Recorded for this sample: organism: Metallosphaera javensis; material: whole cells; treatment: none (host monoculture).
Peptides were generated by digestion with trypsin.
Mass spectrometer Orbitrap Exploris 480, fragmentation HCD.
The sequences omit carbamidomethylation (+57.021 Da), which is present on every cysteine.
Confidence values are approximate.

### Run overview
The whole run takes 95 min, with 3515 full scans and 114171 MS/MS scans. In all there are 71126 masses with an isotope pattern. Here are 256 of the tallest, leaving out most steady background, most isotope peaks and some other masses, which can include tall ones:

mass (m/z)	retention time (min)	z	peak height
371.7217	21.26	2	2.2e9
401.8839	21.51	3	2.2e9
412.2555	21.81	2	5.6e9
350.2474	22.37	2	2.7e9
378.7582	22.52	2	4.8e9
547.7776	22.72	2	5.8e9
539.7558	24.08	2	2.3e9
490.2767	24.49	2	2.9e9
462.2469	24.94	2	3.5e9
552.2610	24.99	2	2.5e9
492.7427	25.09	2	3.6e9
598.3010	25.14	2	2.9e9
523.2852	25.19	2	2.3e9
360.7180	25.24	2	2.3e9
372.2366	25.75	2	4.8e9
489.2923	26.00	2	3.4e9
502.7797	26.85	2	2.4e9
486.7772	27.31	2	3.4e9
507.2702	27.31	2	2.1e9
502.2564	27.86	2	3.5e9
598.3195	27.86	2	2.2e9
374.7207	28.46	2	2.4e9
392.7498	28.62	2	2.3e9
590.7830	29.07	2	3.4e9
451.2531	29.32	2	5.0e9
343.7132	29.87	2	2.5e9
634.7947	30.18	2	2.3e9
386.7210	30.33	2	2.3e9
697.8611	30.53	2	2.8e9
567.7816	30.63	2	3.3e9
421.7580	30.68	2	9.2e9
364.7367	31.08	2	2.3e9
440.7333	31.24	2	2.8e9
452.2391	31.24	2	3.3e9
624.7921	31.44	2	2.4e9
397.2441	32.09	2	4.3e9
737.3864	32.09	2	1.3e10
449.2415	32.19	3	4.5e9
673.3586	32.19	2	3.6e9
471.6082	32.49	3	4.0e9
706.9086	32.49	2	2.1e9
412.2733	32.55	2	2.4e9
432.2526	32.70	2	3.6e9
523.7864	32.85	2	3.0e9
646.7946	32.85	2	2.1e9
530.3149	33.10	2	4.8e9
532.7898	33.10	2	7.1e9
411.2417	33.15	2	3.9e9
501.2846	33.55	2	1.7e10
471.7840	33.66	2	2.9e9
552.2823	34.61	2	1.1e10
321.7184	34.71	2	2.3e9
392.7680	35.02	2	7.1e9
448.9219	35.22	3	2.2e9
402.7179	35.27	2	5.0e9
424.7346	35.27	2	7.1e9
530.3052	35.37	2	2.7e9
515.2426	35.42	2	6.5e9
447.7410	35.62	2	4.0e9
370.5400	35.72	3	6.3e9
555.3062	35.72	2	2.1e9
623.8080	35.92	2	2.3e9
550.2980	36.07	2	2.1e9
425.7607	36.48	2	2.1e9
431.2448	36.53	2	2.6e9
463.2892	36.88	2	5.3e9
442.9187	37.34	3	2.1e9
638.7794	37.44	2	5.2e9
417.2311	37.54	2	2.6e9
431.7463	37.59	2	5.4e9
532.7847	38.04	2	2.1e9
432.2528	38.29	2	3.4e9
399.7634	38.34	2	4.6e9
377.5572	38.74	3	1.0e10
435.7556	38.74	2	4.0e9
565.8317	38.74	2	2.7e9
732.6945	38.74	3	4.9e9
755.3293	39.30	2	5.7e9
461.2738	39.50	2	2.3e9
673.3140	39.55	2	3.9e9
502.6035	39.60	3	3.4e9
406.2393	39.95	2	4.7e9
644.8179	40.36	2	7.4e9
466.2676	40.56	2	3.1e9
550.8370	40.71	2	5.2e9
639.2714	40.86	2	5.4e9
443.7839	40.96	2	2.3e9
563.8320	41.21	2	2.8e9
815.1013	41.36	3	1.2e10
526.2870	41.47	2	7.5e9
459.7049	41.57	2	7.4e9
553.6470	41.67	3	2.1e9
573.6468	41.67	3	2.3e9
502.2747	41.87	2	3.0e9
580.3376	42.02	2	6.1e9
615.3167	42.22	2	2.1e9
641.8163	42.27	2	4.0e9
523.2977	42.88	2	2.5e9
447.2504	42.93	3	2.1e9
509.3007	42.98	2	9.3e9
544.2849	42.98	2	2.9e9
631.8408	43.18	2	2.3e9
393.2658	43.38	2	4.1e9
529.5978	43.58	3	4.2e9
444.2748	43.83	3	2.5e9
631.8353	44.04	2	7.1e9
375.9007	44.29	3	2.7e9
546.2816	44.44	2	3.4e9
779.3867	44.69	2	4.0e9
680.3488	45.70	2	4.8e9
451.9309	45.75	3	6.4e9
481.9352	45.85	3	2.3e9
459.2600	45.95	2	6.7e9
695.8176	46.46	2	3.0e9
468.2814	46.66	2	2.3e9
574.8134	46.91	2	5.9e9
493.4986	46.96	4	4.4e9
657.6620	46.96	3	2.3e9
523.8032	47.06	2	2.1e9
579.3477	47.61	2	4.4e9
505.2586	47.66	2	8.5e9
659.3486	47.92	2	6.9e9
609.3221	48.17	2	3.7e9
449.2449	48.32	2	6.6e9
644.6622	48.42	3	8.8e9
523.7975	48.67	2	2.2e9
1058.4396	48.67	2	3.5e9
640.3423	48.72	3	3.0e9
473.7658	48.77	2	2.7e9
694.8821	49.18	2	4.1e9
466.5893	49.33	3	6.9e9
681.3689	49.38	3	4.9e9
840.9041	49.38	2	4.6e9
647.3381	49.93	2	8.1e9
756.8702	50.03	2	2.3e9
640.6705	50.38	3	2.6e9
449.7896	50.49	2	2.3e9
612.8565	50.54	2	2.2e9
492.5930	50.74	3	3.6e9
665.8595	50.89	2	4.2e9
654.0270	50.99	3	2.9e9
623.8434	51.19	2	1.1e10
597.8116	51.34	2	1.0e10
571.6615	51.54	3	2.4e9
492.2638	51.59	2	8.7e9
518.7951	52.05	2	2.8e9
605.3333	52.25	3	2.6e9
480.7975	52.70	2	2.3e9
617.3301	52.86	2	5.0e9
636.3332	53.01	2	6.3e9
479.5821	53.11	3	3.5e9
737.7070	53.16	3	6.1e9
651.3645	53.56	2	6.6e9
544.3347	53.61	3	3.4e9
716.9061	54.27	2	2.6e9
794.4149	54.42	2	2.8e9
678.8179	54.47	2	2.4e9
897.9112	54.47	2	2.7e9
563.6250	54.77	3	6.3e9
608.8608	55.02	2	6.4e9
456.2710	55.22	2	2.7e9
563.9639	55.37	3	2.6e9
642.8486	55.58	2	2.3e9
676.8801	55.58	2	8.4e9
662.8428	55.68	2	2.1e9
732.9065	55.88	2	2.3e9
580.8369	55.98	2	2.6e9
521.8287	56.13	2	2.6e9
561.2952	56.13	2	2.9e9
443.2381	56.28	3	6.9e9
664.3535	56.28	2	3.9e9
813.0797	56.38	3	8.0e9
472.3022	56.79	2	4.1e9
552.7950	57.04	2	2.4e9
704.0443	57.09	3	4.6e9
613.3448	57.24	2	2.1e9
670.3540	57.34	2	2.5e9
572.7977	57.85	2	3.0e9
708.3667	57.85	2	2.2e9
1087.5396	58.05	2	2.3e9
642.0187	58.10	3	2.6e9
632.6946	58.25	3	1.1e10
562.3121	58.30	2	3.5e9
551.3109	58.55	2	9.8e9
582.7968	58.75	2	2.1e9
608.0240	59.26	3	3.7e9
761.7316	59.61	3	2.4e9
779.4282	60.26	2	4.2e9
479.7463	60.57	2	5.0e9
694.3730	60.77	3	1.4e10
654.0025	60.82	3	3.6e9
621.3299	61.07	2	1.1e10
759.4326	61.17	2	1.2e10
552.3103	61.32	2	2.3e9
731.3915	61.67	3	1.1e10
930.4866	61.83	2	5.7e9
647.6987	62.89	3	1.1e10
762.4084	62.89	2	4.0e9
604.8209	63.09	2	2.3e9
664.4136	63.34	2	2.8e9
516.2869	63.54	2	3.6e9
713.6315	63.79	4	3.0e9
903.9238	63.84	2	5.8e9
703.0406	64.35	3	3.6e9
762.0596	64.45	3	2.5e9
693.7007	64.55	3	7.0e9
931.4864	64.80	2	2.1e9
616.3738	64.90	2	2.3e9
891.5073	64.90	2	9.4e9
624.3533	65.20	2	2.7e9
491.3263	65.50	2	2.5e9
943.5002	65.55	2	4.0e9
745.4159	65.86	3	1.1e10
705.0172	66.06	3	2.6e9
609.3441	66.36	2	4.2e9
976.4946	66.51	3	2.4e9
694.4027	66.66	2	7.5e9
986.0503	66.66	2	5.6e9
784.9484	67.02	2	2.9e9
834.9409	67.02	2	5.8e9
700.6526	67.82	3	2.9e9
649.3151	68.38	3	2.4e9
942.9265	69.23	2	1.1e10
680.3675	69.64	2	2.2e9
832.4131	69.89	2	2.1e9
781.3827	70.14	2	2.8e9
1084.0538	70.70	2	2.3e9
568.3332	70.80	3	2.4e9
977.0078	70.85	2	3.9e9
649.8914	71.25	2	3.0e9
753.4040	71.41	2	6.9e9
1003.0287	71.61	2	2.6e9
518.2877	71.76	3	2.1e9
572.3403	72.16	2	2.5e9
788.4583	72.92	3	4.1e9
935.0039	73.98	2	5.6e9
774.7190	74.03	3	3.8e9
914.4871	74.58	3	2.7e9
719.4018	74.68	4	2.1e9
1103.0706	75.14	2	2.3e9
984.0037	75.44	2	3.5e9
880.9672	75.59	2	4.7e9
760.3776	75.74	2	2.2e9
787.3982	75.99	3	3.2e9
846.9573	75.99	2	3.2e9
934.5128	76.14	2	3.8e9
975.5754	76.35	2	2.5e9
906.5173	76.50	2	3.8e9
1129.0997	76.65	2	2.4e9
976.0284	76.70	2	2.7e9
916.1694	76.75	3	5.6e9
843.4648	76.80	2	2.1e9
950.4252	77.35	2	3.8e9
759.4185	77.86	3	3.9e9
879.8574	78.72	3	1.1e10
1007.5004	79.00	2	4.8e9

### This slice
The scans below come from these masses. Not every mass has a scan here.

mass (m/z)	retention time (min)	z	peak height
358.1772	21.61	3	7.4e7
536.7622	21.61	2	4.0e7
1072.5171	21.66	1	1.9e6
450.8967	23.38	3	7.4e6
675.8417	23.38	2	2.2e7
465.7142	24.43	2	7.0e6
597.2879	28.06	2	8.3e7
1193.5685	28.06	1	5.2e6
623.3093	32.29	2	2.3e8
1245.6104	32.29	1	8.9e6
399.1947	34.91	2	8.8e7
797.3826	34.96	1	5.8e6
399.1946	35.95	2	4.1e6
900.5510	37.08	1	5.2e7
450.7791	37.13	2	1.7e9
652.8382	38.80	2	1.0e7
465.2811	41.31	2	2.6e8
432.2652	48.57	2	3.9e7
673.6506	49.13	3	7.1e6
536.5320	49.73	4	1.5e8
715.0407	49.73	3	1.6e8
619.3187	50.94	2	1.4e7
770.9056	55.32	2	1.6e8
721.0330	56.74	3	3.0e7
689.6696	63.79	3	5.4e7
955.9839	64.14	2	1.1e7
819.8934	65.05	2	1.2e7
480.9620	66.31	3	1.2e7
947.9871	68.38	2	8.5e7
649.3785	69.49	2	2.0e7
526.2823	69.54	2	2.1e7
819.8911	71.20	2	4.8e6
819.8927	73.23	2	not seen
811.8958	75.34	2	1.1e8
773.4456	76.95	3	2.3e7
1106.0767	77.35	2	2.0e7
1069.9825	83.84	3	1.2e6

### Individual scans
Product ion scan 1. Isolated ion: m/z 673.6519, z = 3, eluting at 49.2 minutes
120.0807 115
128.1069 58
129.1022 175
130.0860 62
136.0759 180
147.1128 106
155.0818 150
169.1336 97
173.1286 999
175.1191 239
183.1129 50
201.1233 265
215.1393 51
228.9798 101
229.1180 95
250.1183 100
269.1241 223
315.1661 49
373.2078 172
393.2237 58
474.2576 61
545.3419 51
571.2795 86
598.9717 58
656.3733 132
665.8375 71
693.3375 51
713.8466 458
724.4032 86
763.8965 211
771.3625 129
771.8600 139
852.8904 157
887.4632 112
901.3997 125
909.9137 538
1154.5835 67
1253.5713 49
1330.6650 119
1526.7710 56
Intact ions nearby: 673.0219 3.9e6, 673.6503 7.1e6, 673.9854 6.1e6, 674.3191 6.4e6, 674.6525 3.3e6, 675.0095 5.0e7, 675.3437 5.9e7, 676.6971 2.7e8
Best candidate: TVNYDGVEYREWNAFR [0.99]
Assignments: 175.12: y1 +R, 393.22: y3 +AF, 571.28: y8(2+), 713.85: y11(2+) +GVE, 771.36: y12(2+) +D, 852.89: y13(2+) +Y, 909.91: y14(2+) +N, 201.12: b2 +TV, 315.17: b3 +N, 1253.57: y9-NH3, 901.40: y14-NH3(2+), 183.11: b2-H2O, 173.13: a2, 229.12: internal VE, 120.08: Imm-F, 136.08: Imm-Y, 771.86: y12(2+) iso1

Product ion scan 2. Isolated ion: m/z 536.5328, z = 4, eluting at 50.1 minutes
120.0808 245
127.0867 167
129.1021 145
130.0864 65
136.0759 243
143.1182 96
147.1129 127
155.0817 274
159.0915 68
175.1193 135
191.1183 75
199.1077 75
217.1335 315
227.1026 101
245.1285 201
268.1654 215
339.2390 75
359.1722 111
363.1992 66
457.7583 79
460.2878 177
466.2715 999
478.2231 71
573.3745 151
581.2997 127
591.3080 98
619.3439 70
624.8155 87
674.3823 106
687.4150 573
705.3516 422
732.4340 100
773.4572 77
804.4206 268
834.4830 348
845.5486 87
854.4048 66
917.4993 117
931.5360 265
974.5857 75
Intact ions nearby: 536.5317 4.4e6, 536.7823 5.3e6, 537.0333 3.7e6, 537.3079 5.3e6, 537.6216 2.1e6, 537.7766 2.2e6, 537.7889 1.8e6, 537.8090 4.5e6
Best candidate: K(me)FLESLYSPFVGREEEAK [0.35]; alternatively other [0.65]
Assignments: 147.11: y1 +K, 581.30: y10(2+), 624.82: y11(2+) +S, 619.34: b5, 732.43: b6 +L, 129.10: y1-H2O, 130.09: y1-NH3, 120.08: Imm-F, 136.08: Imm-Y

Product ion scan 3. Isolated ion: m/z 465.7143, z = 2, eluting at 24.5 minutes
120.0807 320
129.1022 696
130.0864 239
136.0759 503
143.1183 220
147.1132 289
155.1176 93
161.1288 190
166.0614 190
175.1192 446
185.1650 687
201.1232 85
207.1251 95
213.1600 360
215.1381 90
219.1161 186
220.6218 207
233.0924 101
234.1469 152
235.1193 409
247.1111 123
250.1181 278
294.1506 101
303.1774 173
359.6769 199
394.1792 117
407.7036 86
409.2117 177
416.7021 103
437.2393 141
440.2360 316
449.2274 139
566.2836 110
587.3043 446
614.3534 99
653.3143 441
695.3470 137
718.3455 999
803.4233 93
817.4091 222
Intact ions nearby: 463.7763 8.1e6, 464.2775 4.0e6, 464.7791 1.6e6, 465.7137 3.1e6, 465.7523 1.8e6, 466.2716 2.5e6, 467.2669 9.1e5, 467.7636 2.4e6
Best candidate: NYSEFE(me)K [0.85]; alternatively other [0.15]
Assignments: 147.11: y1 +K, 437.24: y3 +FE(me), 566.28: y4 +E, 653.31: y5 +S, 129.10: y1-H2O, 130.09: y1-NH3, 250.12: a2, 120.08: Imm-F, 136.08: Imm-Y

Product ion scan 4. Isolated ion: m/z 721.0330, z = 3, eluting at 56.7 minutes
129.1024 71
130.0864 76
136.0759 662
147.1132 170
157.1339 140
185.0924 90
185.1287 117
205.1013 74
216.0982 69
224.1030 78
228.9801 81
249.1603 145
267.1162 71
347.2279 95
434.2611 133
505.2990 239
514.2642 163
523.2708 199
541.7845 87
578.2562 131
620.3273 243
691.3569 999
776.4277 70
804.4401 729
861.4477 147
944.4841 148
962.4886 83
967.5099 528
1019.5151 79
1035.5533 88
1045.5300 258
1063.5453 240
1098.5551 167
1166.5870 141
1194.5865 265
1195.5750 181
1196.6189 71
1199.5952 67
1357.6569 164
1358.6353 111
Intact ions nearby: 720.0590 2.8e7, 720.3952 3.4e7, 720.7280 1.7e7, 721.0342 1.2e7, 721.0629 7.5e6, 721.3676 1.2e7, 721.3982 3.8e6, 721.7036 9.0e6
Best candidate: YREEIIGTTMYIADASSIK [0.99]
Assignments: 147.11: y1 +K, 347.23: y3 +SI, 434.26: y4 +S, 505.30: y5 +A, 620.33: y6 +D, 691.36: y7 +A, 967.51: y9 +YI, 1098.56: y10 +M, 1199.60: y11 +T, 578.26: b4, 861.45: b7 +IIG, 962.49: b8 +T, 1063.55: b9 +T, 1194.59: b10 +M, 1357.66: b11 +Y, 129.10: y1-H2O, 130.09: y1-NH3, 944.48: b8-H2O, 1045.53: b9-H2O, 523.27: b9-H2O(2+), 1035.55: a9, 1166.59: a10, 157.13: internal IA-CO, 185.13: internal IA, 136.08: Imm-Y

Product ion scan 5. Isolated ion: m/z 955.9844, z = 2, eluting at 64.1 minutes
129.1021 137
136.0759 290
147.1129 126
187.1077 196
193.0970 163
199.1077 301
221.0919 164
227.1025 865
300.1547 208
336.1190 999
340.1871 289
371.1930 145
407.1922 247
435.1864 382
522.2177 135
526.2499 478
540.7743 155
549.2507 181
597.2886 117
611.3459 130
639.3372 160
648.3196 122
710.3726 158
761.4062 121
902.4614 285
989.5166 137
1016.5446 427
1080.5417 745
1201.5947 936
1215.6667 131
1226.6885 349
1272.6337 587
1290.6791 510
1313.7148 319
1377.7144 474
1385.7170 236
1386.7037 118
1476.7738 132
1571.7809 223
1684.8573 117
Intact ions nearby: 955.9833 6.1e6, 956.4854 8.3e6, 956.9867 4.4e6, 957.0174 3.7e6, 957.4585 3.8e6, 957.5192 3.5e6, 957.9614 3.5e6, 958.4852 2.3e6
Best candidate: GYDVVSPIPTCTLM(ox)LTK [0.90]
Assignments: 147.11: y1 +K, 1080.54: y9, 540.77: y9(2+), 1290.68: y11 +PI, 1377.71: y12 +S, 1476.77: y13 +V, 221.09: b2 +GY, 336.12: b3 +D, 435.19: b4 +V, 129.10: y1-H2O, 1016.54: y9-CH4SO, 1226.69: y11-CH4SO, 1313.71: y12-CH4SO, 193.10: a2, 407.19: a4, 136.08: Imm-Y

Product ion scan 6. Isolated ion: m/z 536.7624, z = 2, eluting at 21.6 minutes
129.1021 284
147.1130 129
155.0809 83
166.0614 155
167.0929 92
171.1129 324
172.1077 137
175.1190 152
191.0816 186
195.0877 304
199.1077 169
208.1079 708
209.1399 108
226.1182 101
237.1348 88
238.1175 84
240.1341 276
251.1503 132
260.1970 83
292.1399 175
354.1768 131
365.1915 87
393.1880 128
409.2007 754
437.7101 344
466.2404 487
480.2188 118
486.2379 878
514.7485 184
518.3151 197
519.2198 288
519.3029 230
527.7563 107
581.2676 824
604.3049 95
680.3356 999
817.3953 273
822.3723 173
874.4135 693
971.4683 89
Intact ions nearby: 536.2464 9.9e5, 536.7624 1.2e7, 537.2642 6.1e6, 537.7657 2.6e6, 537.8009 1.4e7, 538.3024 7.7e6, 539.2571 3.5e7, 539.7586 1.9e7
Best candidate: TPGHVDFSGR [0.99]
Assignments: 175.12: y1 +R, 466.24: y4 +FSG, 581.27: y5 +D, 680.34: y6 +V, 817.40: y7 +H, 409.20: y7(2+), 874.41: y8 +G, 437.71: y8(2+), 971.47: y9 +P, 486.24: y9(2+), 199.11: b2 +TP, 393.19: b4 +GH, 238.12: b3-H2O, 171.11: a2, 365.19: a4, 527.76: precursor-H2O(2+), 155.08: internal PG, 167.09: internal GH-CO, 195.09: internal GH, 209.14: internal HV-CO, 237.13: internal HV, 292.14: internal PGH

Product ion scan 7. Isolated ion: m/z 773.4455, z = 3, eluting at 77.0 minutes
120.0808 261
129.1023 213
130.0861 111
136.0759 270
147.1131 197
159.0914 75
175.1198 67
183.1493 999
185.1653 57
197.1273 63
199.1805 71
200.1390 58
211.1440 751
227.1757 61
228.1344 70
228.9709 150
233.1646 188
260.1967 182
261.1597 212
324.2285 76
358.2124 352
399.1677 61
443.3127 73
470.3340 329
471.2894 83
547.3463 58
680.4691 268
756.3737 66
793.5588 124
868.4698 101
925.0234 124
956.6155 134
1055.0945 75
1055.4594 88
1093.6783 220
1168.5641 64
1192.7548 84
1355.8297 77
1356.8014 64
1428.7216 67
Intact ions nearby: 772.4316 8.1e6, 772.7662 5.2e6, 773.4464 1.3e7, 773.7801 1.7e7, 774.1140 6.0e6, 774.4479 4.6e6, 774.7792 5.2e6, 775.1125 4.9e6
Best candidate: PLFLIDTYYVHYLPLPILK [0.99]
Assignments: 147.11: y1 +K, 260.20: y2 +L, 470.33: y4 +PI, 680.47: y6 +PL, 793.56: y7 +L, 956.62: y8 +Y, 1093.68: y9 +H, 547.35: y9(2+), 1192.75: y10 +V, 1355.83: y11 +Y, 211.14: b2 +PL, 358.21: b3 +F, 471.29: b4 +L, 868.47: b14(2+), 129.10: y1-H2O, 130.09: y1-NH3, 183.15: a2, 199.18: internal LI-CO, 227.18: internal LI, 233.16: internal LF-CO, 261.16: internal LF, 324.23: internal LPL, 120.08: Imm-F, 136.08: Imm-Y

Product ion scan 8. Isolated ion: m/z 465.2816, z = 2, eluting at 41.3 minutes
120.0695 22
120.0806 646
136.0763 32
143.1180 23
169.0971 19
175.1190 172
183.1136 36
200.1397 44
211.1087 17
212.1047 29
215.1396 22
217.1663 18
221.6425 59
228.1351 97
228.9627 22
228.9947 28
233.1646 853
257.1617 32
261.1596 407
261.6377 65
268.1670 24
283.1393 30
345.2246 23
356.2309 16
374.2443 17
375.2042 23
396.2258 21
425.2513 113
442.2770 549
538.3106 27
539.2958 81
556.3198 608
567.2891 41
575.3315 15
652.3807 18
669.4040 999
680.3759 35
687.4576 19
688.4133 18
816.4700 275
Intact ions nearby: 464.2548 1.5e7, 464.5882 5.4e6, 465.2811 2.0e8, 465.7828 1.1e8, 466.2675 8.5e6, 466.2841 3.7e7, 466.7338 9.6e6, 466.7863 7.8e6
Best candidate: LFINPAVR [0.99]
Assignments: 175.12: y1 +R, 345.22: y3 +AV, 442.28: y4 +P, 221.64: y4(2+), 556.32: y5 +N, 669.40: y6 +I, 816.47: y7 +F, 261.16: b2 +LF, 374.24: b3 +I, 257.16: y2-NH3, 425.25: y4-NH3, 539.30: y5-NH3, 652.38: y6-NH3, 356.23: b3-H2O, 233.16: a2, 169.10: internal PA, 200.14: internal IN-CO, 212.10: internal NP, 228.14: internal IN, 268.17: internal PAV, 283.14: internal NPA, 375.20: internal FIN, 396.23: internal INPA, 120.08: Imm-F

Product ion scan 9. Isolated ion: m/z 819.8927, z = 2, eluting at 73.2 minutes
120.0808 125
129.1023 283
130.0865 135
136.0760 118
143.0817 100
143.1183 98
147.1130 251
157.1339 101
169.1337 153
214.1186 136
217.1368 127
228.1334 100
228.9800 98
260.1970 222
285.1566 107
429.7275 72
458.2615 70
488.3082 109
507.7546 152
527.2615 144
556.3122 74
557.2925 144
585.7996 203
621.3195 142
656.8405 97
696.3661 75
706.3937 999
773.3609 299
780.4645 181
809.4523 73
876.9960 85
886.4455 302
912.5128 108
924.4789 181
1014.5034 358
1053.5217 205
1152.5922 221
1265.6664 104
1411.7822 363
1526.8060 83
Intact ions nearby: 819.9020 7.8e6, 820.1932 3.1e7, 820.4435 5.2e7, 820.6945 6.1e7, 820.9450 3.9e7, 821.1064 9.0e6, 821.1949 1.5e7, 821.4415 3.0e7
Best candidate: LMGEEVM(ox)MDVIDLK [0.35]; alternatively LMGEEVMM(ox)DVIDLK [0.20]; alternatively other [0.45]
Too few site-determining ions to place the modification firmly.
Assignments, taking the likeliest candidate: 147.11: y1 +K, 260.20: y2 +L, 488.31: y4 +ID, 129.10: y1-H2O, 130.09: y1-NH3, 217.14: a2

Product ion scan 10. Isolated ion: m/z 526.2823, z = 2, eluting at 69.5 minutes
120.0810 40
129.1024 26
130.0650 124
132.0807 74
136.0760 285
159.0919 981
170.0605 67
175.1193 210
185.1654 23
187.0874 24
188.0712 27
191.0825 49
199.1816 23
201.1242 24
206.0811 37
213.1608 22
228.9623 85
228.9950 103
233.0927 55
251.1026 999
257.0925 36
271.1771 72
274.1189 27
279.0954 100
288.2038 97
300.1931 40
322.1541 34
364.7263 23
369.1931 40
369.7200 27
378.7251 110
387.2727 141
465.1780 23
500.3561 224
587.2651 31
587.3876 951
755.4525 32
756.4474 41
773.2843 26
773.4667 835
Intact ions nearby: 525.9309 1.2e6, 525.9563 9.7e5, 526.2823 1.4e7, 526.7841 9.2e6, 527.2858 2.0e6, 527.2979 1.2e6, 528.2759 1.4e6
Best candidate: DYWSLVIR [0.99]
Assignments: 175.12: y1 +R, 288.20: y2 +I, 387.27: y3 +V, 500.36: y4 +L, 587.39: y5 +S, 773.47: y6 +W, 279.10: b2 +DY, 465.18: b3 +W, 271.18: y2-NH3, 755.45: y6-H2O, 756.45: y6-NH3, 378.73: y6-NH3(2+), 251.10: a2, 185.17: internal LV-CO, 201.12: internal SL, 213.16: internal LV, 274.12: internal WS, 300.19: internal SLV, 136.08: Imm-Y, 159.09: Imm-W

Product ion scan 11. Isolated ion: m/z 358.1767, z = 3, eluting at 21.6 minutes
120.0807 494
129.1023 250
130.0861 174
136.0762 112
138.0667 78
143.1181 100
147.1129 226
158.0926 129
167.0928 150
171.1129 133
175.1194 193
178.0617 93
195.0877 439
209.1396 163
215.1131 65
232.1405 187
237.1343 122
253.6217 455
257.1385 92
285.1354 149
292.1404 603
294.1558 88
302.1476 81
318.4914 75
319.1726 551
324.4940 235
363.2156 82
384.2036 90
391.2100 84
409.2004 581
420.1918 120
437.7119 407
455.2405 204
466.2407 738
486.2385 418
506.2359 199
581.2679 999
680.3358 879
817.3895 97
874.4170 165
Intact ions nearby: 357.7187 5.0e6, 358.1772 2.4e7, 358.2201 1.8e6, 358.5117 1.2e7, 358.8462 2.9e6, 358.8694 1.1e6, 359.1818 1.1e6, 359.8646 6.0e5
Same neutral mass as scan 6, at another charge and at about the same time. The peaks in common include that scan's y4, y5, y6, y7, y7(2+), y8, y8(2+) and y9(2+).
Best candidate: TPGHVDFSGR [0.99]
Assignments: 175.12: y1 +R, 232.14: y2 +G, 319.17: y3 +S, 466.24: y4 +F, 581.27: y5 +D, 680.34: y6 +V, 817.39: y7 +H, 409.20: y7(2+), 874.42: y8 +G, 437.71: y8(2+), 486.24: y9(2+) +P, 324.49: y9(3+), 158.09: y1-NH3, 215.11: y2-NH3, 302.15: y3-NH3, 171.11: a2, 167.09: internal GH-CO, 195.09: internal GH, 209.14: internal HV-CO, 237.13: internal HV, 292.14: internal PGH, 294.16: internal GHV, 391.21: internal PGHV, 506.24: internal PGHVD, 120.08: Imm-F

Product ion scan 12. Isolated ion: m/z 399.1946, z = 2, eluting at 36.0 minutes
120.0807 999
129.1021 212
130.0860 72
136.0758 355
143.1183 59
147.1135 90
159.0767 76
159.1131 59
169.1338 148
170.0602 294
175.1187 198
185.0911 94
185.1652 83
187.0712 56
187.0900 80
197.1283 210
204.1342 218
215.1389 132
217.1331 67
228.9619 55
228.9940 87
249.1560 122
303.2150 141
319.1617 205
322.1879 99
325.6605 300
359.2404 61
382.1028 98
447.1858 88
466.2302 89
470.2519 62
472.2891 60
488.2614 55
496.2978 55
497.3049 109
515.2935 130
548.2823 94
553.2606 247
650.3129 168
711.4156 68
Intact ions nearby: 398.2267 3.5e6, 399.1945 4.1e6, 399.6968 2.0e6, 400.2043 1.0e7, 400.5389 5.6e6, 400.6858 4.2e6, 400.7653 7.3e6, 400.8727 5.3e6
Best candidate: FPSFGDK [0.99]
Assignments: 147.11: y1 +K, 319.16: y3 +GD, 466.23: y4 +F, 553.26: y5 +S, 650.31: y6 +P, 325.66: y6(2+), 129.10: y1-H2O, 130.09: y1-NH3, 217.13: a2, 120.08: Imm-F

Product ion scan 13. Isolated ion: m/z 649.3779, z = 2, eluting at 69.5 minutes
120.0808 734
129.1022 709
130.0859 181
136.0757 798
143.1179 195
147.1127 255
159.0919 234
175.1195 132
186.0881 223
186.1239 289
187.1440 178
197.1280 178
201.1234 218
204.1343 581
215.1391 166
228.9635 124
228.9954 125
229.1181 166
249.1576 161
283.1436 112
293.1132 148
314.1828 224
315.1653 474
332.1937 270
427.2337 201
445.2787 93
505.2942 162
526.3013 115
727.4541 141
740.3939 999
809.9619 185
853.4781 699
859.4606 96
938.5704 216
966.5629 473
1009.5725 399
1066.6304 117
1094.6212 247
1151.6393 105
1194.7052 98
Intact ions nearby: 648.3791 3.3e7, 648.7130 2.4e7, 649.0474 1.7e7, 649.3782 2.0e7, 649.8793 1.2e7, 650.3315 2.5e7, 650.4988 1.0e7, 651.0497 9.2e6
Best candidate: unidentified

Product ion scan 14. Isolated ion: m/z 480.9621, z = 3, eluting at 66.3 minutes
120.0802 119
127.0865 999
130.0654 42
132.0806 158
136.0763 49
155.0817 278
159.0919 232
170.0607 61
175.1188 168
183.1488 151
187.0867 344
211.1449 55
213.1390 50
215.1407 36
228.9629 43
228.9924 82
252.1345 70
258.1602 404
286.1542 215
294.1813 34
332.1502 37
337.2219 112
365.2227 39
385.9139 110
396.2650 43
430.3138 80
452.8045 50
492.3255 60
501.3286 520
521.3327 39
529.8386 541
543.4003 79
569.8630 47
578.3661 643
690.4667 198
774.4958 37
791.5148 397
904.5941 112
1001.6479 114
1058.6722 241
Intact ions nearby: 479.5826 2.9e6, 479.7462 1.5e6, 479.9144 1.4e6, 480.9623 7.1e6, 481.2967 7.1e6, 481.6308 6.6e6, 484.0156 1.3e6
Best candidate: VWPGPLTFILK(me)R [0.85]; alternatively other [0.15]
Assignments: 175.12: y1 +R, 430.31: y3 +LK(me), 543.40: y4 +I, 690.47: y5 +F, 791.51: y6 +T, 396.27: y6(2+), 904.59: y7 +L, 452.80: y7(2+), 1001.65: y8 +P, 501.33: y8(2+), 1058.67: y9 +G, 529.84: y9(2+), 578.37: y10(2+) +P, 385.91: y10(3+), 286.15: b2 +VW, 337.22: y5-NH3(2+), 774.50: y6-NH3, 492.33: y8-H2O(2+), 521.33: y9-NH3(2+), 258.16: a2, 127.09: internal PG-CO, 155.08: internal PG, 183.15: internal PL-CO, 211.14: internal PL, 215.14: internal LT, 252.13: internal PGP, 120.08: Imm-F, 159.09: Imm-W

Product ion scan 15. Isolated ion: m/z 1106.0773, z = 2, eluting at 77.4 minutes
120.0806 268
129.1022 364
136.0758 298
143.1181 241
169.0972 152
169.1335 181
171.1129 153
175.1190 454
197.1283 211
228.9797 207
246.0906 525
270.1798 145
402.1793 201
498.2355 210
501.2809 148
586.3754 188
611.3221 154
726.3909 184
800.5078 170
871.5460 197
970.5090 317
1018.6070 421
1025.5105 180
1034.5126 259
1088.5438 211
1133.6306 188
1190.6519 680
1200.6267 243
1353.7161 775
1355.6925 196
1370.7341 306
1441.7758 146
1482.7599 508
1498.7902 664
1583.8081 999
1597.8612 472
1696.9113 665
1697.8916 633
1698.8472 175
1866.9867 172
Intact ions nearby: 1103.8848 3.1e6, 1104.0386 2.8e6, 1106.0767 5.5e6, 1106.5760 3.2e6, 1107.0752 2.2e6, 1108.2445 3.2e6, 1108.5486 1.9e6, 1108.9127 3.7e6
Best candidate: MNIGVLTEYGDFATLAGGIIR [0.99]
Assignments: 175.12: y1 +R, 800.51: y8, 871.55: y9 +A, 1018.61: y10 +F, 1133.63: y11 +D, 1190.65: y12 +G, 1353.72: y13 +Y, 1482.76: y14 +E, 1583.81: y15 +T, 246.09: b2 +MN, 498.24: b5-NH3, 611.32: b6-NH3, 143.12: internal IG-CO, 171.11: internal IG, 270.18: internal IGV, 120.08: Imm-F, 136.08: Imm-Y

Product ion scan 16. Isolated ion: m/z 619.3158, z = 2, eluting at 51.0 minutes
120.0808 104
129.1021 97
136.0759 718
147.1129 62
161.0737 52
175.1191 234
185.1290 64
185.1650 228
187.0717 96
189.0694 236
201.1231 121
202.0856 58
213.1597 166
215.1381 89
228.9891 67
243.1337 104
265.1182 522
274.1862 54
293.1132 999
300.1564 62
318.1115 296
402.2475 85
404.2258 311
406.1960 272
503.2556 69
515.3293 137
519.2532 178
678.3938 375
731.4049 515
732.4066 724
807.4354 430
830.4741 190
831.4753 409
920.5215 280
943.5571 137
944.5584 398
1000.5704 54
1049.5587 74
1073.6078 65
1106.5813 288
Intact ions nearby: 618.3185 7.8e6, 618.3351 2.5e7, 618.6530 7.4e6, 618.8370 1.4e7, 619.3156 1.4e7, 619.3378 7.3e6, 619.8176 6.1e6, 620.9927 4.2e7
Best candidate: MGELEYLQVR [0.99]
Assignments: 175.12: y1 +R, 274.19: y2 +V, 402.25: y3 +Q, 515.33: y4 +L, 678.39: y5 +Y, 807.44: y6 +E, 404.23: y6(2+), 920.52: y7 +L, 1049.56: y8 +E, 1106.58: y9 +G, 189.07: b2 +MG, 318.11: b3 +E, 161.07: a2, 300.16: internal GEL, 406.20: internal LEY, 136.08: Imm-Y

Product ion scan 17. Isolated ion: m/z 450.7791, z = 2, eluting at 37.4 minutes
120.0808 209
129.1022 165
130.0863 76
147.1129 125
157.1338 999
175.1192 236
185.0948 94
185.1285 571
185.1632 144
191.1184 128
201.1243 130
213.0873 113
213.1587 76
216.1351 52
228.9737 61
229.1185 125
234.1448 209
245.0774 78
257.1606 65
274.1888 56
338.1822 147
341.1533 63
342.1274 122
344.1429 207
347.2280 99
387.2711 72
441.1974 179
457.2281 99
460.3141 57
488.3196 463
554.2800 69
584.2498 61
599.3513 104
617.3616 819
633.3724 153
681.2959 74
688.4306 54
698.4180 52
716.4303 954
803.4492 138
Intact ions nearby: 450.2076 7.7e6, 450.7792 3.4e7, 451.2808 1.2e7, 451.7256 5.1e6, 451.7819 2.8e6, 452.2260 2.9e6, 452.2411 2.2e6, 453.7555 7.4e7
Best candidate: ALVETIVR [0.99]
Assignments: 175.12: y1 +R, 274.19: y2 +V, 387.27: y3 +I, 488.32: y4 +T, 617.36: y5 +E, 716.43: y6 +V, 185.13: b2 +AL, 257.16: y2-NH3, 599.35: y5-H2O, 698.42: y6-H2O, 157.13: a2, 185.16: internal LV-CO, 201.12: internal VE-CO, 213.16: internal LV, 229.12: internal VE

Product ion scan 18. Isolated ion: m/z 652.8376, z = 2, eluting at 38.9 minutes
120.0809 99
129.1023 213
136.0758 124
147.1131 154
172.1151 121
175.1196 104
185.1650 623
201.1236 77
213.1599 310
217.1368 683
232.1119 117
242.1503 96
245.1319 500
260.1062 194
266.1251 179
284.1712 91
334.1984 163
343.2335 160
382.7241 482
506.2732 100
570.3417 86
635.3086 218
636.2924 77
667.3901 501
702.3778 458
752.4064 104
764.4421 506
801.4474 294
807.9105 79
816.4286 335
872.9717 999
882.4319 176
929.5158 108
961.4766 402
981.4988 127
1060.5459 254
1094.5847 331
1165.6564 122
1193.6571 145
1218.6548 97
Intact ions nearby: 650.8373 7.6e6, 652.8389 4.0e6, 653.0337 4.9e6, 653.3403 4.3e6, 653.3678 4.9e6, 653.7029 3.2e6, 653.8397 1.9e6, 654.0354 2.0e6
Best candidate: MLVCVGSTNPVK [0.99]
Assignments: 147.11: y1 +K, 343.23: y3 +PV, 702.38: y7, 801.45: y8 +V, 961.48: y9 +C, 1060.55: y10 +V, 245.13: b2 +ML, 129.10: y1-H2O, 217.14: a2
Probable co-eluting peptide: VIIQERPEEVPPGQIPR, 3+, precursor 653.03. Ions: 175.12: y1, 213.16: b2, 667.39: y6, 764.44: y7, 1094.58: b9, 1193.66: b10, 1218.65: y11

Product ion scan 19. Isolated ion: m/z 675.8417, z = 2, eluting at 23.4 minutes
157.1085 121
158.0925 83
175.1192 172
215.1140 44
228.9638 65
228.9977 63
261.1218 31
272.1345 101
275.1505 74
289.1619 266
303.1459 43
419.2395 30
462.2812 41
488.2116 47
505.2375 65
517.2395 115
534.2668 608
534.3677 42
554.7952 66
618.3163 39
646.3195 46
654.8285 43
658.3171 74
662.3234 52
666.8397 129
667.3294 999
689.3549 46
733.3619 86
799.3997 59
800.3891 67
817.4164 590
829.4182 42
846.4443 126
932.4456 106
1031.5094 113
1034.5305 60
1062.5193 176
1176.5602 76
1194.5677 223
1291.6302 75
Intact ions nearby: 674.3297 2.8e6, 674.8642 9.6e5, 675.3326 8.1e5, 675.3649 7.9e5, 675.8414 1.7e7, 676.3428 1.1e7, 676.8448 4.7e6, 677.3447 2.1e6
Best candidate: RYVDQAISEGGR [0.99]
Assignments: 175.12: y1 +R, 289.16: y3 +GG, 505.24: y5 +SE, 618.32: y6 +I, 689.35: y7 +A, 817.42: y8 +Q, 932.45: y9 +D, 1031.51: y10 +V, 1194.57: y11 +Y, 419.24: b3 +RYV, 534.27: b4 +D, 662.32: b5 +Q, 733.36: b6 +A, 846.44: b7 +I, 1062.52: b9 +SE, 1176.56: b11 +GG, 157.11: y1-H2O, 158.09: y1-NH3, 215.11: y2-NH3, 272.13: y3-NH3, 488.21: y5-NH3, 799.40: y8-H2O, 800.39: y8-NH3, 303.15: b2-NH3, 517.24: b4-NH3, 829.42: b7-NH3, 1034.53: a9, 666.84: precursor-H2O(2+), 667.33: precursor-NH3(2+)

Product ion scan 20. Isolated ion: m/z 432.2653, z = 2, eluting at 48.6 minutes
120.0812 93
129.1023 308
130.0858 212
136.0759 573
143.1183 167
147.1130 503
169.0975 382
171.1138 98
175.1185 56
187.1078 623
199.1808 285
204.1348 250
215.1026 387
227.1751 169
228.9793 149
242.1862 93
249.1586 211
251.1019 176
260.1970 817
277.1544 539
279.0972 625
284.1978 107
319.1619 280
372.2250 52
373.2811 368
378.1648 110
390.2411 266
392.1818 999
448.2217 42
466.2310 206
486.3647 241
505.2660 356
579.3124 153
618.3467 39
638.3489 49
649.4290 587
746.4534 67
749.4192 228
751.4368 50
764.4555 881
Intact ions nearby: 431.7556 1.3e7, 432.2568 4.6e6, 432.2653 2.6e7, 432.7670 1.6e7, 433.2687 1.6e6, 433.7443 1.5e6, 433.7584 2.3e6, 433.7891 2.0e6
Best candidate: VDYLILK [0.99]
Assignments: 147.11: y1 +K, 260.20: y2 +L, 373.28: y3 +I, 486.36: y4 +L, 649.43: y5 +Y, 764.46: y6 +D, 215.10: b2 +VD, 378.16: b3 +Y, 129.10: y1-H2O, 130.09: y1-NH3, 242.19: y2-H2O, 187.11: a2, 199.18: internal LI-CO, 227.18: internal LI, 249.16: internal YL-CO, 251.10: internal DY-CO, 277.15: internal YL, 279.10: internal DY, 390.24: internal YLI, 392.18: internal DYL, 505.27: internal DYLI, 136.08: Imm-Y

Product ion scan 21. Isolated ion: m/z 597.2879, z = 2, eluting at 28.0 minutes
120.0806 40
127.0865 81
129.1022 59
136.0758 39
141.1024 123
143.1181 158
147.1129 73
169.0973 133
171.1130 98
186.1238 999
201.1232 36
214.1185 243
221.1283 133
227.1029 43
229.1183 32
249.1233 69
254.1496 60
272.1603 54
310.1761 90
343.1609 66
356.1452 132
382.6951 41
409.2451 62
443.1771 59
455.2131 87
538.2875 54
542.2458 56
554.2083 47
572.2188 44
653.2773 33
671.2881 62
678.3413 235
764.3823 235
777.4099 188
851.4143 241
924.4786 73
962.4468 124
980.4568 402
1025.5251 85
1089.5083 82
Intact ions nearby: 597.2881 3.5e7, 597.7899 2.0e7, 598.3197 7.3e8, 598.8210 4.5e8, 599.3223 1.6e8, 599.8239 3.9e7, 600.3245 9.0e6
Best candidate: NVESPEEVYK [0.99]
Assignments: 147.11: y1 +K, 310.18: y2 +Y, 409.25: y3 +V, 538.29: y4 +E, 764.38: y6 +PE, 382.70: y6(2+), 851.41: y7 +S, 980.46: y8 +E, 214.12: b2 +NV, 343.16: b3 +E, 129.10: y1-H2O, 962.45: y8-H2O, 186.12: a2, 201.12: internal VE-CO, 227.10: internal PE, 229.12: internal VE, 356.15: internal PEE, 443.18: internal ESPE, 455.21: internal PEEV, 136.08: Imm-Y

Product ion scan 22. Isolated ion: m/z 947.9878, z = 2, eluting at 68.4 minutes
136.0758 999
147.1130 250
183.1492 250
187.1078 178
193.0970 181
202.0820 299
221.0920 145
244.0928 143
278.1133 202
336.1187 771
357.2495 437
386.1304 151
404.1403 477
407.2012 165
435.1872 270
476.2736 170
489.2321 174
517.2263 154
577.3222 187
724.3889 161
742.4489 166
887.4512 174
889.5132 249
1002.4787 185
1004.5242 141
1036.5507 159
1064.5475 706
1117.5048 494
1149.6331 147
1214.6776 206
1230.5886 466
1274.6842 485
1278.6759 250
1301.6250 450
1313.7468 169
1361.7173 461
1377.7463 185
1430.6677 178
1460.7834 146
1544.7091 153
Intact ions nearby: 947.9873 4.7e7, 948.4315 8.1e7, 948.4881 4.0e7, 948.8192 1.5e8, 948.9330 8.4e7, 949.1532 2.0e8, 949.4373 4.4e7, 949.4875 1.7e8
Against scan 5, this peptide measures about 15.99 Da lighter. Shared peaks include scan 5's b2, b3, b4 and y1. Shifted by that mass: that scan's y9 to 1064.55, y11 to 1274.68, y12 to 1361.72, y13 to 1460.78.
Best candidate: GYDVVSPIPTCTLMLTK [0.90]
Assignments: 147.11: y1 +K, 1064.55: y9, 1274.68: y11 +PI, 1361.72: y12 +S, 1460.78: y13 +V, 221.09: b2 +GY, 336.12: b3 +D, 435.19: b4 +V, 193.10: a2, 136.08: Imm-Y
Probable co-eluting peptide: NSSDIVELM(ox)FGSQLPIK, 2+, precursor 947.48. Ions: 202.08: b2, 357.25: y3, 404.14: b4, 517.23: b5, 742.45: y7, 889.51: y8, 1036.55: y9, 1149.63: y10, 1278.68: y11, 1377.75: y12

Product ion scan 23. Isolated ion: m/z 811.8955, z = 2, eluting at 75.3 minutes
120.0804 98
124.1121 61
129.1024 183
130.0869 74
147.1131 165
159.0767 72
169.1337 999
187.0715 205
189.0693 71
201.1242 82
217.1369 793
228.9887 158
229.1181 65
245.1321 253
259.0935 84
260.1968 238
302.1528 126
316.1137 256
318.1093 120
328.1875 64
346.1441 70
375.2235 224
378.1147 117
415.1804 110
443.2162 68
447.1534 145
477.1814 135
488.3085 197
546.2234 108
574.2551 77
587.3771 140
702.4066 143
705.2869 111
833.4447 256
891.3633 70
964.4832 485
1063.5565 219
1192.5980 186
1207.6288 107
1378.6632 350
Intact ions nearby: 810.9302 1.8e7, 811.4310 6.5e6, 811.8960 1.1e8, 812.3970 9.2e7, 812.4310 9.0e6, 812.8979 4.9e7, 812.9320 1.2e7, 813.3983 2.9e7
Best candidate: LMGEEVMMDVIDLK [0.99]
Assignments: 147.11: y1 +K, 260.20: y2 +L, 375.22: y3 +D, 488.31: y4 +I, 587.38: y5 +V, 702.41: y6 +D, 833.44: y7 +M, 964.48: y8 +M, 1063.56: y9 +V, 1192.60: y10 +E, 1378.66: y12 +GE, 245.13: b2 +LM, 302.15: b3 +G, 129.10: y1-H2O, 130.09: y1-NH3, 217.14: a2, 159.08: internal GE-CO, 187.07: internal GE, 189.07: internal MG, 201.12: internal EV-CO, 229.12: internal EV, 259.09: internal EE, 316.11: internal GEE, 328.19: internal DVI, 346.14: internal MDV, 378.11: internal MMD, 415.18: internal GEEV, 443.22: internal DVID, 447.15: internal MGEE, 477.18: internal VMMD

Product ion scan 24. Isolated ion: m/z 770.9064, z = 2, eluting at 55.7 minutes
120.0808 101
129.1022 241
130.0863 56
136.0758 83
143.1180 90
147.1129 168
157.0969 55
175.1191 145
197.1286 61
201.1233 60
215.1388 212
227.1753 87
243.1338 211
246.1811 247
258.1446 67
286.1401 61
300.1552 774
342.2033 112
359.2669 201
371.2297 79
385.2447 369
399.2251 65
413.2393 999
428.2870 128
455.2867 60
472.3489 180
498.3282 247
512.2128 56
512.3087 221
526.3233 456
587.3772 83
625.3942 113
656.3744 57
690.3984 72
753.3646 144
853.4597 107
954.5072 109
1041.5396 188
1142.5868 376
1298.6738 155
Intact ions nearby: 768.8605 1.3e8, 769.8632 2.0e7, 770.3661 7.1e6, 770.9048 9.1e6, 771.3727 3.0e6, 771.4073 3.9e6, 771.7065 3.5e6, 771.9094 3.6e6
Best candidate: LEGVTSTYTMVALR [0.99]
Assignments: 175.12: y1 +R, 690.40: y6, 853.46: y7 +Y, 954.51: y8 +T, 1041.54: y9 +S, 1142.59: y10 +T, 1298.67: y12 +GV, 243.13: b2 +LE, 300.16: b3 +G, 399.23: b4 +V, 215.14: a2, 371.23: a4, 258.14: internal GVT, 286.14: internal EGV, 136.08: Imm-Y

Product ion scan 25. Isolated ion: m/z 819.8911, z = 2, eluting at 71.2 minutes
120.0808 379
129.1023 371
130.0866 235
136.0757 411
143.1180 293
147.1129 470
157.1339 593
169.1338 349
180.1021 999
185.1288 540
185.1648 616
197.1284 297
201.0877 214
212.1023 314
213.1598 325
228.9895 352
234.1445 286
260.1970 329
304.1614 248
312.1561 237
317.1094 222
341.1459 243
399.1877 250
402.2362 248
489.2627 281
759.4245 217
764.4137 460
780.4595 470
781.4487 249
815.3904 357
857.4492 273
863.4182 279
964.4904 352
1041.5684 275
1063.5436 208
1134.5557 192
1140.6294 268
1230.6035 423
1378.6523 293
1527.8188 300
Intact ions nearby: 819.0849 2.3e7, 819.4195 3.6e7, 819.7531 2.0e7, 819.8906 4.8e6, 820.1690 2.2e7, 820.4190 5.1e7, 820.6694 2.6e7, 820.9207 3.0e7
Relative to scan 23, the neutral mass is about 15.99 Da heavier. Recurring here: that scan's y1, y2, y8, y9 and y12.
Best candidate: LM(ox)GEEVMMDVIDLK [0.90]
Assignments: 147.11: y1 +K, 260.20: y2 +L, 964.49: y8, 1063.54: y9 +V, 1378.65: y12 +GEE, 129.10: y1-H2O, 130.09: y1-NH3, 197.13: b2-CH4SO

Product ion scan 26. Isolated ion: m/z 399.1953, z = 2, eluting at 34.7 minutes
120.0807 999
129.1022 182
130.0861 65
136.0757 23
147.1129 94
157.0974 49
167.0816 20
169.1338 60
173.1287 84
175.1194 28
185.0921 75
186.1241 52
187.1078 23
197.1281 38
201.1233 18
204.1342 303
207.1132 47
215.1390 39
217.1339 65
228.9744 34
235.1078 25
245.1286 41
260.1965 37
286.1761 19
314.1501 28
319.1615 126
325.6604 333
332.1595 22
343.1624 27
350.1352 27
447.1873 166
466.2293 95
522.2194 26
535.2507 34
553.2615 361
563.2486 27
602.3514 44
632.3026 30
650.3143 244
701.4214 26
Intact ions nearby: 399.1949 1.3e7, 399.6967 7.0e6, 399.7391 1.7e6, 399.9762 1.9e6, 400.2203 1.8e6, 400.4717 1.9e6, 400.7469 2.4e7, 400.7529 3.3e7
The same precursor as scan 12. Shared peaks include scan 12's y1, y3, y4, y5, y6 and y6(2+).
Best candidate: FPSFGDK [0.90]; alternatively FPSFDGK [0.05]
These differ by one swap of neighbours.
Assignments, taking the likeliest candidate: 147.11: y1 +K, 319.16: y3 +GD, 466.23: y4 +F, 553.26: y5 +S, 650.31: y6 +P, 325.66: y6(2+), 245.13: b2 +FP, 332.16: b3 +S, 129.10: y1-H2O, 130.09: y1-NH3, 535.25: y5-H2O, 632.30: y6-H2O, 314.15: b3-H2O, 217.13: a2, 157.10: internal PS-CO, 167.08: internal PS-H2O, 185.09: internal PS, 207.11: internal SF-CO, 235.11: internal SF, 120.08: Imm-F

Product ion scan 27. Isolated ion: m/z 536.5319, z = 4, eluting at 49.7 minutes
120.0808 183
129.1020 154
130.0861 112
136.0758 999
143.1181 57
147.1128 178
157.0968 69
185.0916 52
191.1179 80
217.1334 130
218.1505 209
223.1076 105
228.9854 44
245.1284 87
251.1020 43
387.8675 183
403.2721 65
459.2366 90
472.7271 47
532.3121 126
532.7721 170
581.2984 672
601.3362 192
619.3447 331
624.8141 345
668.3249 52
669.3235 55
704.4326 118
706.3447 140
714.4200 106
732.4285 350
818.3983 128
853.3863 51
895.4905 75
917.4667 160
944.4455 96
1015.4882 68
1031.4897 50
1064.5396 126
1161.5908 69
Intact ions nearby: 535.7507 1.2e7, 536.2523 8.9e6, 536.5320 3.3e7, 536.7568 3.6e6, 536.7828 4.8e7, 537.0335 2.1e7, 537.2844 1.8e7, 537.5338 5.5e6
Best candidate: K(me)FLESLYSPFVGREEEAK [0.85]; alternatively other [0.15]
Assignments: 147.11: y1 +K, 218.15: y2 +A, 818.40: y7, 917.47: y8 +V, 459.24: y8(2+), 1064.54: y9 +F, 532.77: y9(2+), 1161.59: y10 +P, 581.30: y10(2+), 387.87: y10(3+), 624.81: y11(2+) +S, 706.34: y12(2+) +Y, 403.27: b3 +K(me)FL, 532.31: b4 +E, 619.34: b5 +S, 732.43: b6 +L, 895.49: b7 +Y, 129.10: y1-H2O, 130.09: y1-NH3, 601.34: b5-H2O, 714.42: b6-H2O, 704.43: a6, 157.10: internal VG, 185.09: internal SP, 217.13: internal PF-CO, 223.11: internal YS-CO, 245.13: internal PF, 251.10: internal YS, 120.08: Imm-F, 136.08: Imm-Y

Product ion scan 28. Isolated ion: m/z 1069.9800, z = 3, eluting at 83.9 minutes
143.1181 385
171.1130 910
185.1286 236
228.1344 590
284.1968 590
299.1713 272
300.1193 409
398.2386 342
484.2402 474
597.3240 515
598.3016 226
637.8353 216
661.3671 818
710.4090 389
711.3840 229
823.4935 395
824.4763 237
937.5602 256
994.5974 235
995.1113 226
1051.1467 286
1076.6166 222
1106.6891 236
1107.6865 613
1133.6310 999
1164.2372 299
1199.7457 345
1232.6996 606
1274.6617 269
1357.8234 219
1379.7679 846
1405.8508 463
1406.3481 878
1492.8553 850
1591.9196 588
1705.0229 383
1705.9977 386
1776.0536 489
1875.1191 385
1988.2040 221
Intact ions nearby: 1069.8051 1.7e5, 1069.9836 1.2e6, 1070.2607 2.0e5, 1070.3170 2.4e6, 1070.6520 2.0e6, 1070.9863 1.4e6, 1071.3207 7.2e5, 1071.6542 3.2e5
Best candidate: VAINPSDIAIIIIVALVLFVGSSKIPELFR [0.99]
Assignments: 661.37: y5, 1076.62: y9, 1133.63: y10 +G, 1232.70: y11 +V, 1379.77: y12 +F, 1492.86: y13 +L, 1591.92: y14 +V, 1705.02: y15 +L, 1776.05: y16 +A, 1875.12: y17 +V, 1988.20: y18 +I, 994.60: y18(2+), 1051.15: y19(2+) +I, 1107.69: y20(2+) +I, 1164.24: y21(2+) +I, 1199.75: y22(2+) +A, 1405.85: y26(2+), 171.11: b2 +VA, 284.20: b3 +I, 398.24: b4 +N, 143.12: a2, 185.13: internal AI, 228.13: internal IN, 299.17: internal AIN, 300.12: internal PSD, 484.24: internal PSDIA, 597.32: internal PSDIAI, 1406.35: y26(2+) iso1

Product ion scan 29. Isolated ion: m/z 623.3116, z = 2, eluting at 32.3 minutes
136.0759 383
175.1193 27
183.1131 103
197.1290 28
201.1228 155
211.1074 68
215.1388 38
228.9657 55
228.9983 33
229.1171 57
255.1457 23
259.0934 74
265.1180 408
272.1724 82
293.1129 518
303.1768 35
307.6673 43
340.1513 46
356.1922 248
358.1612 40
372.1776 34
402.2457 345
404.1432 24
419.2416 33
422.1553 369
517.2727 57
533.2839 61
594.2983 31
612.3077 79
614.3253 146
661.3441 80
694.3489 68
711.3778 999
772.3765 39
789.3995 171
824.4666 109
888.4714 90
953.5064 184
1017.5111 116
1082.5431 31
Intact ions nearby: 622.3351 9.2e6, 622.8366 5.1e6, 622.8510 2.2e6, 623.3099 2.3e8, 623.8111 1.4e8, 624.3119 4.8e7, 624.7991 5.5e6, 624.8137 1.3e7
Best candidate: EVEVQQNFPR [0.90]
Assignments: 175.12: y1 +R, 272.17: y2 +P, 419.24: y3 +F, 533.28: y4 +N, 661.34: y5 +Q, 789.40: y6 +Q, 888.47: y7 +V, 1017.51: y8 +E, 229.12: b2 +EV, 358.16: b3 +E, 255.15: y2-NH3, 772.38: y6-NH3, 211.11: b2-H2O, 340.15: b3-H2O, 201.12: a2

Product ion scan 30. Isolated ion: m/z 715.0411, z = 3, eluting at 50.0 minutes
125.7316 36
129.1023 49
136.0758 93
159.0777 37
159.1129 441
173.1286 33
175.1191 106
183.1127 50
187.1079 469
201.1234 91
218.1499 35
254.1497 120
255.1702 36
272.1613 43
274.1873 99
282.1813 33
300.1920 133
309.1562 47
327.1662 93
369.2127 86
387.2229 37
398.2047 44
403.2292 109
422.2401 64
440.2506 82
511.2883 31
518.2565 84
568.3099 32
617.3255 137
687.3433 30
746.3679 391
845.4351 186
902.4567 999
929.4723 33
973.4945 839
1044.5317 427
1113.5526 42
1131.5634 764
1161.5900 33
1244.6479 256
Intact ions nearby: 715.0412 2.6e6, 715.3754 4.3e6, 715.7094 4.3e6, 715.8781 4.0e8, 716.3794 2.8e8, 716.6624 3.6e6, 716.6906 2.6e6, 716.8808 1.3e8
Best candidate: unidentified

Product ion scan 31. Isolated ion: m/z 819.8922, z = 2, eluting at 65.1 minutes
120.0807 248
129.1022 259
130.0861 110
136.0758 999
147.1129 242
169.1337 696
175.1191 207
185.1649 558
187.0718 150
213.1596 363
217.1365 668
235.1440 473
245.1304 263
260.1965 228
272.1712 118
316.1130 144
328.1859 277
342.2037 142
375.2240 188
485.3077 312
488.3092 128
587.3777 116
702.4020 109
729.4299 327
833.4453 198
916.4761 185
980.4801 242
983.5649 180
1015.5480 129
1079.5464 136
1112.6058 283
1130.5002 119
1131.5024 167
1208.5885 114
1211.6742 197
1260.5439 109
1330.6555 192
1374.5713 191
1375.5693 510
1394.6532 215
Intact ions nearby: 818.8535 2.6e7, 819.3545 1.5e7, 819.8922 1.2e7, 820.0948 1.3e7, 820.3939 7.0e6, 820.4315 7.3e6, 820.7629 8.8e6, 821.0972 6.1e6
Against scan 23, the neutral mass is about 15.99 Da heavier. Shared peaks include that scan's b2, y1, y2, y3, y4, y5, y6 and y7. Moved by the same mass: scan 23's y8 to 980.48, y9 to 1079.55, y10 to 1208.59, y12 to 1394.65.
Best candidate: LMGEEVM(ox)MDVIDLK [0.95]
Assignments: 147.11: y1 +K, 260.20: y2 +L, 375.22: y3 +D, 488.31: y4 +I, 587.38: y5 +V, 702.40: y6 +D, 833.45: y7 +M, 980.48: y8 +M(ox), 1079.55: y9 +V, 1208.59: y10 +E, 1394.65: y12 +GE, 245.13: b2 +LM, 129.10: y1-H2O, 130.09: y1-NH3, 916.48: y8-CH4SO, 1015.55: y9-CH4SO, 1330.66: y12-CH4SO, 217.14: a2, 316.11: internal GEE, 328.19: internal DVI, 342.20: internal IDL

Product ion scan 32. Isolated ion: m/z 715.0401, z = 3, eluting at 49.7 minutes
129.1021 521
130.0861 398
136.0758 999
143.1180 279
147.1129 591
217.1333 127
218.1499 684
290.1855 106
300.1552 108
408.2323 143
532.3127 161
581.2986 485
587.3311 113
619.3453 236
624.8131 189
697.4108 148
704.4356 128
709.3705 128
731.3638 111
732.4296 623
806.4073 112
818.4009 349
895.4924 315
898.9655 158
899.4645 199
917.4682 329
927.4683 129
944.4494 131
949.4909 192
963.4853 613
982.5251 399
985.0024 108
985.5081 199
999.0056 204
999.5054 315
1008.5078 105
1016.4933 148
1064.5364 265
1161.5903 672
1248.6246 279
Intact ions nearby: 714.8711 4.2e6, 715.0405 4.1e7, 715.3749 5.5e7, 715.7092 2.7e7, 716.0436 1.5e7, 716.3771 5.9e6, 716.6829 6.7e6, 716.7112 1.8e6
The same neutral mass as scan 27, at another charge and at about the same time. Recurring here: scan 27's y1, y2, y7, y8, y9, y10, y10(2+) and y11(2+).
Best candidate: K(me)FLESLYSPFVGREEEAK [0.90]
Assignments: 147.11: y1 +K, 218.15: y2 +A, 818.40: y7, 917.47: y8 +V, 1064.54: y9 +F, 1161.59: y10 +P, 581.30: y10(2+), 1248.62: y11 +S, 624.81: y11(2+), 806.41: y14(2+) +SLY, 927.47: y16(2+) +LE, 290.19: b2 +K(me)F, 532.31: b4 +LE, 619.35: b5 +S, 732.43: b6 +L, 895.49: b7 +Y, 982.53: b8 +S, 898.97: b15(2+), 963.49: b16(2+) +E, 999.01: b17(2+) +A, 129.10: y1-H2O, 130.09: y1-NH3, 899.46: y8-H2O, 704.44: a6, 709.37: precursor-NH3(3+), 136.08: Imm-Y, 999.51: b17(2+) iso1

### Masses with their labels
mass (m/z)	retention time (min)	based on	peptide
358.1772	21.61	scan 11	TPGHVDFSGR
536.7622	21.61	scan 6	TPGHVDFSGR
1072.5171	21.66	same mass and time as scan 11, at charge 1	TPGHVDFSGR
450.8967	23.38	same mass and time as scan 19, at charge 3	RYVDQAISEGGR
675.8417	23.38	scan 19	RYVDQAISEGGR
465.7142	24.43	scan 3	NYSEFE(me)K
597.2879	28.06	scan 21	NVESPEEVYK
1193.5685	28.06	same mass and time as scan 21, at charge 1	NVESPEEVYK
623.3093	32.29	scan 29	EVEVQQNFPR
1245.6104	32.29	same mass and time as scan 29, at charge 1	EVEVQQNFPR
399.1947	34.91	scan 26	FPSFGDK
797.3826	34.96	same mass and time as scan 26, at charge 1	FPSFGDK
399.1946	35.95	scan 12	FPSFGDK
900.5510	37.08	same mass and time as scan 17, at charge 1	ALVETIVR
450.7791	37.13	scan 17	ALVETIVR
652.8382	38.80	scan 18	MLVCVGSTNPVK
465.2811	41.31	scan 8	LFINPAVR
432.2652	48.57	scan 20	VDYLILK
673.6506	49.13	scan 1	TVNYDGVEYREWNAFR
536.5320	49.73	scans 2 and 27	K(me)FLESLYSPFVGREEEAK
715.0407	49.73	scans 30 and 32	K(me)FLESLYSPFVGREEEAK
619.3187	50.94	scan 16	MGELEYLQVR
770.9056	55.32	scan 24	LEGVTSTYTMVALR
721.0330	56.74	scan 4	YREEIIGTTMYIADASSIK
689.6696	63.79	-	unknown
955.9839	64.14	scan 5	GYDVVSPIPTCTLM(ox)LTK
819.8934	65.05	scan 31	LMGEEVM(ox)MDVIDLK
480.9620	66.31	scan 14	VWPGPLTFILK(me)R
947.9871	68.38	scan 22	GYDVVSPIPTCTLMLTK
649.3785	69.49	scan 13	unknown
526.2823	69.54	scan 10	DYWSLVIR
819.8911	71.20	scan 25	LM(ox)GEEVMMDVIDLK
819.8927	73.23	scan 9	LMGEEVM(ox)MDVIDLK (only a guess)
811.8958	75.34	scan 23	LMGEEVMMDVIDLK
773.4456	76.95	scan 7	PLFLIDTYYVHYLPLPILK
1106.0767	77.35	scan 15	MNIGVLTEYGDFATLAGGIIR
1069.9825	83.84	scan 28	VAINPSDIAIIIIVALVLFVGSSKIPELFR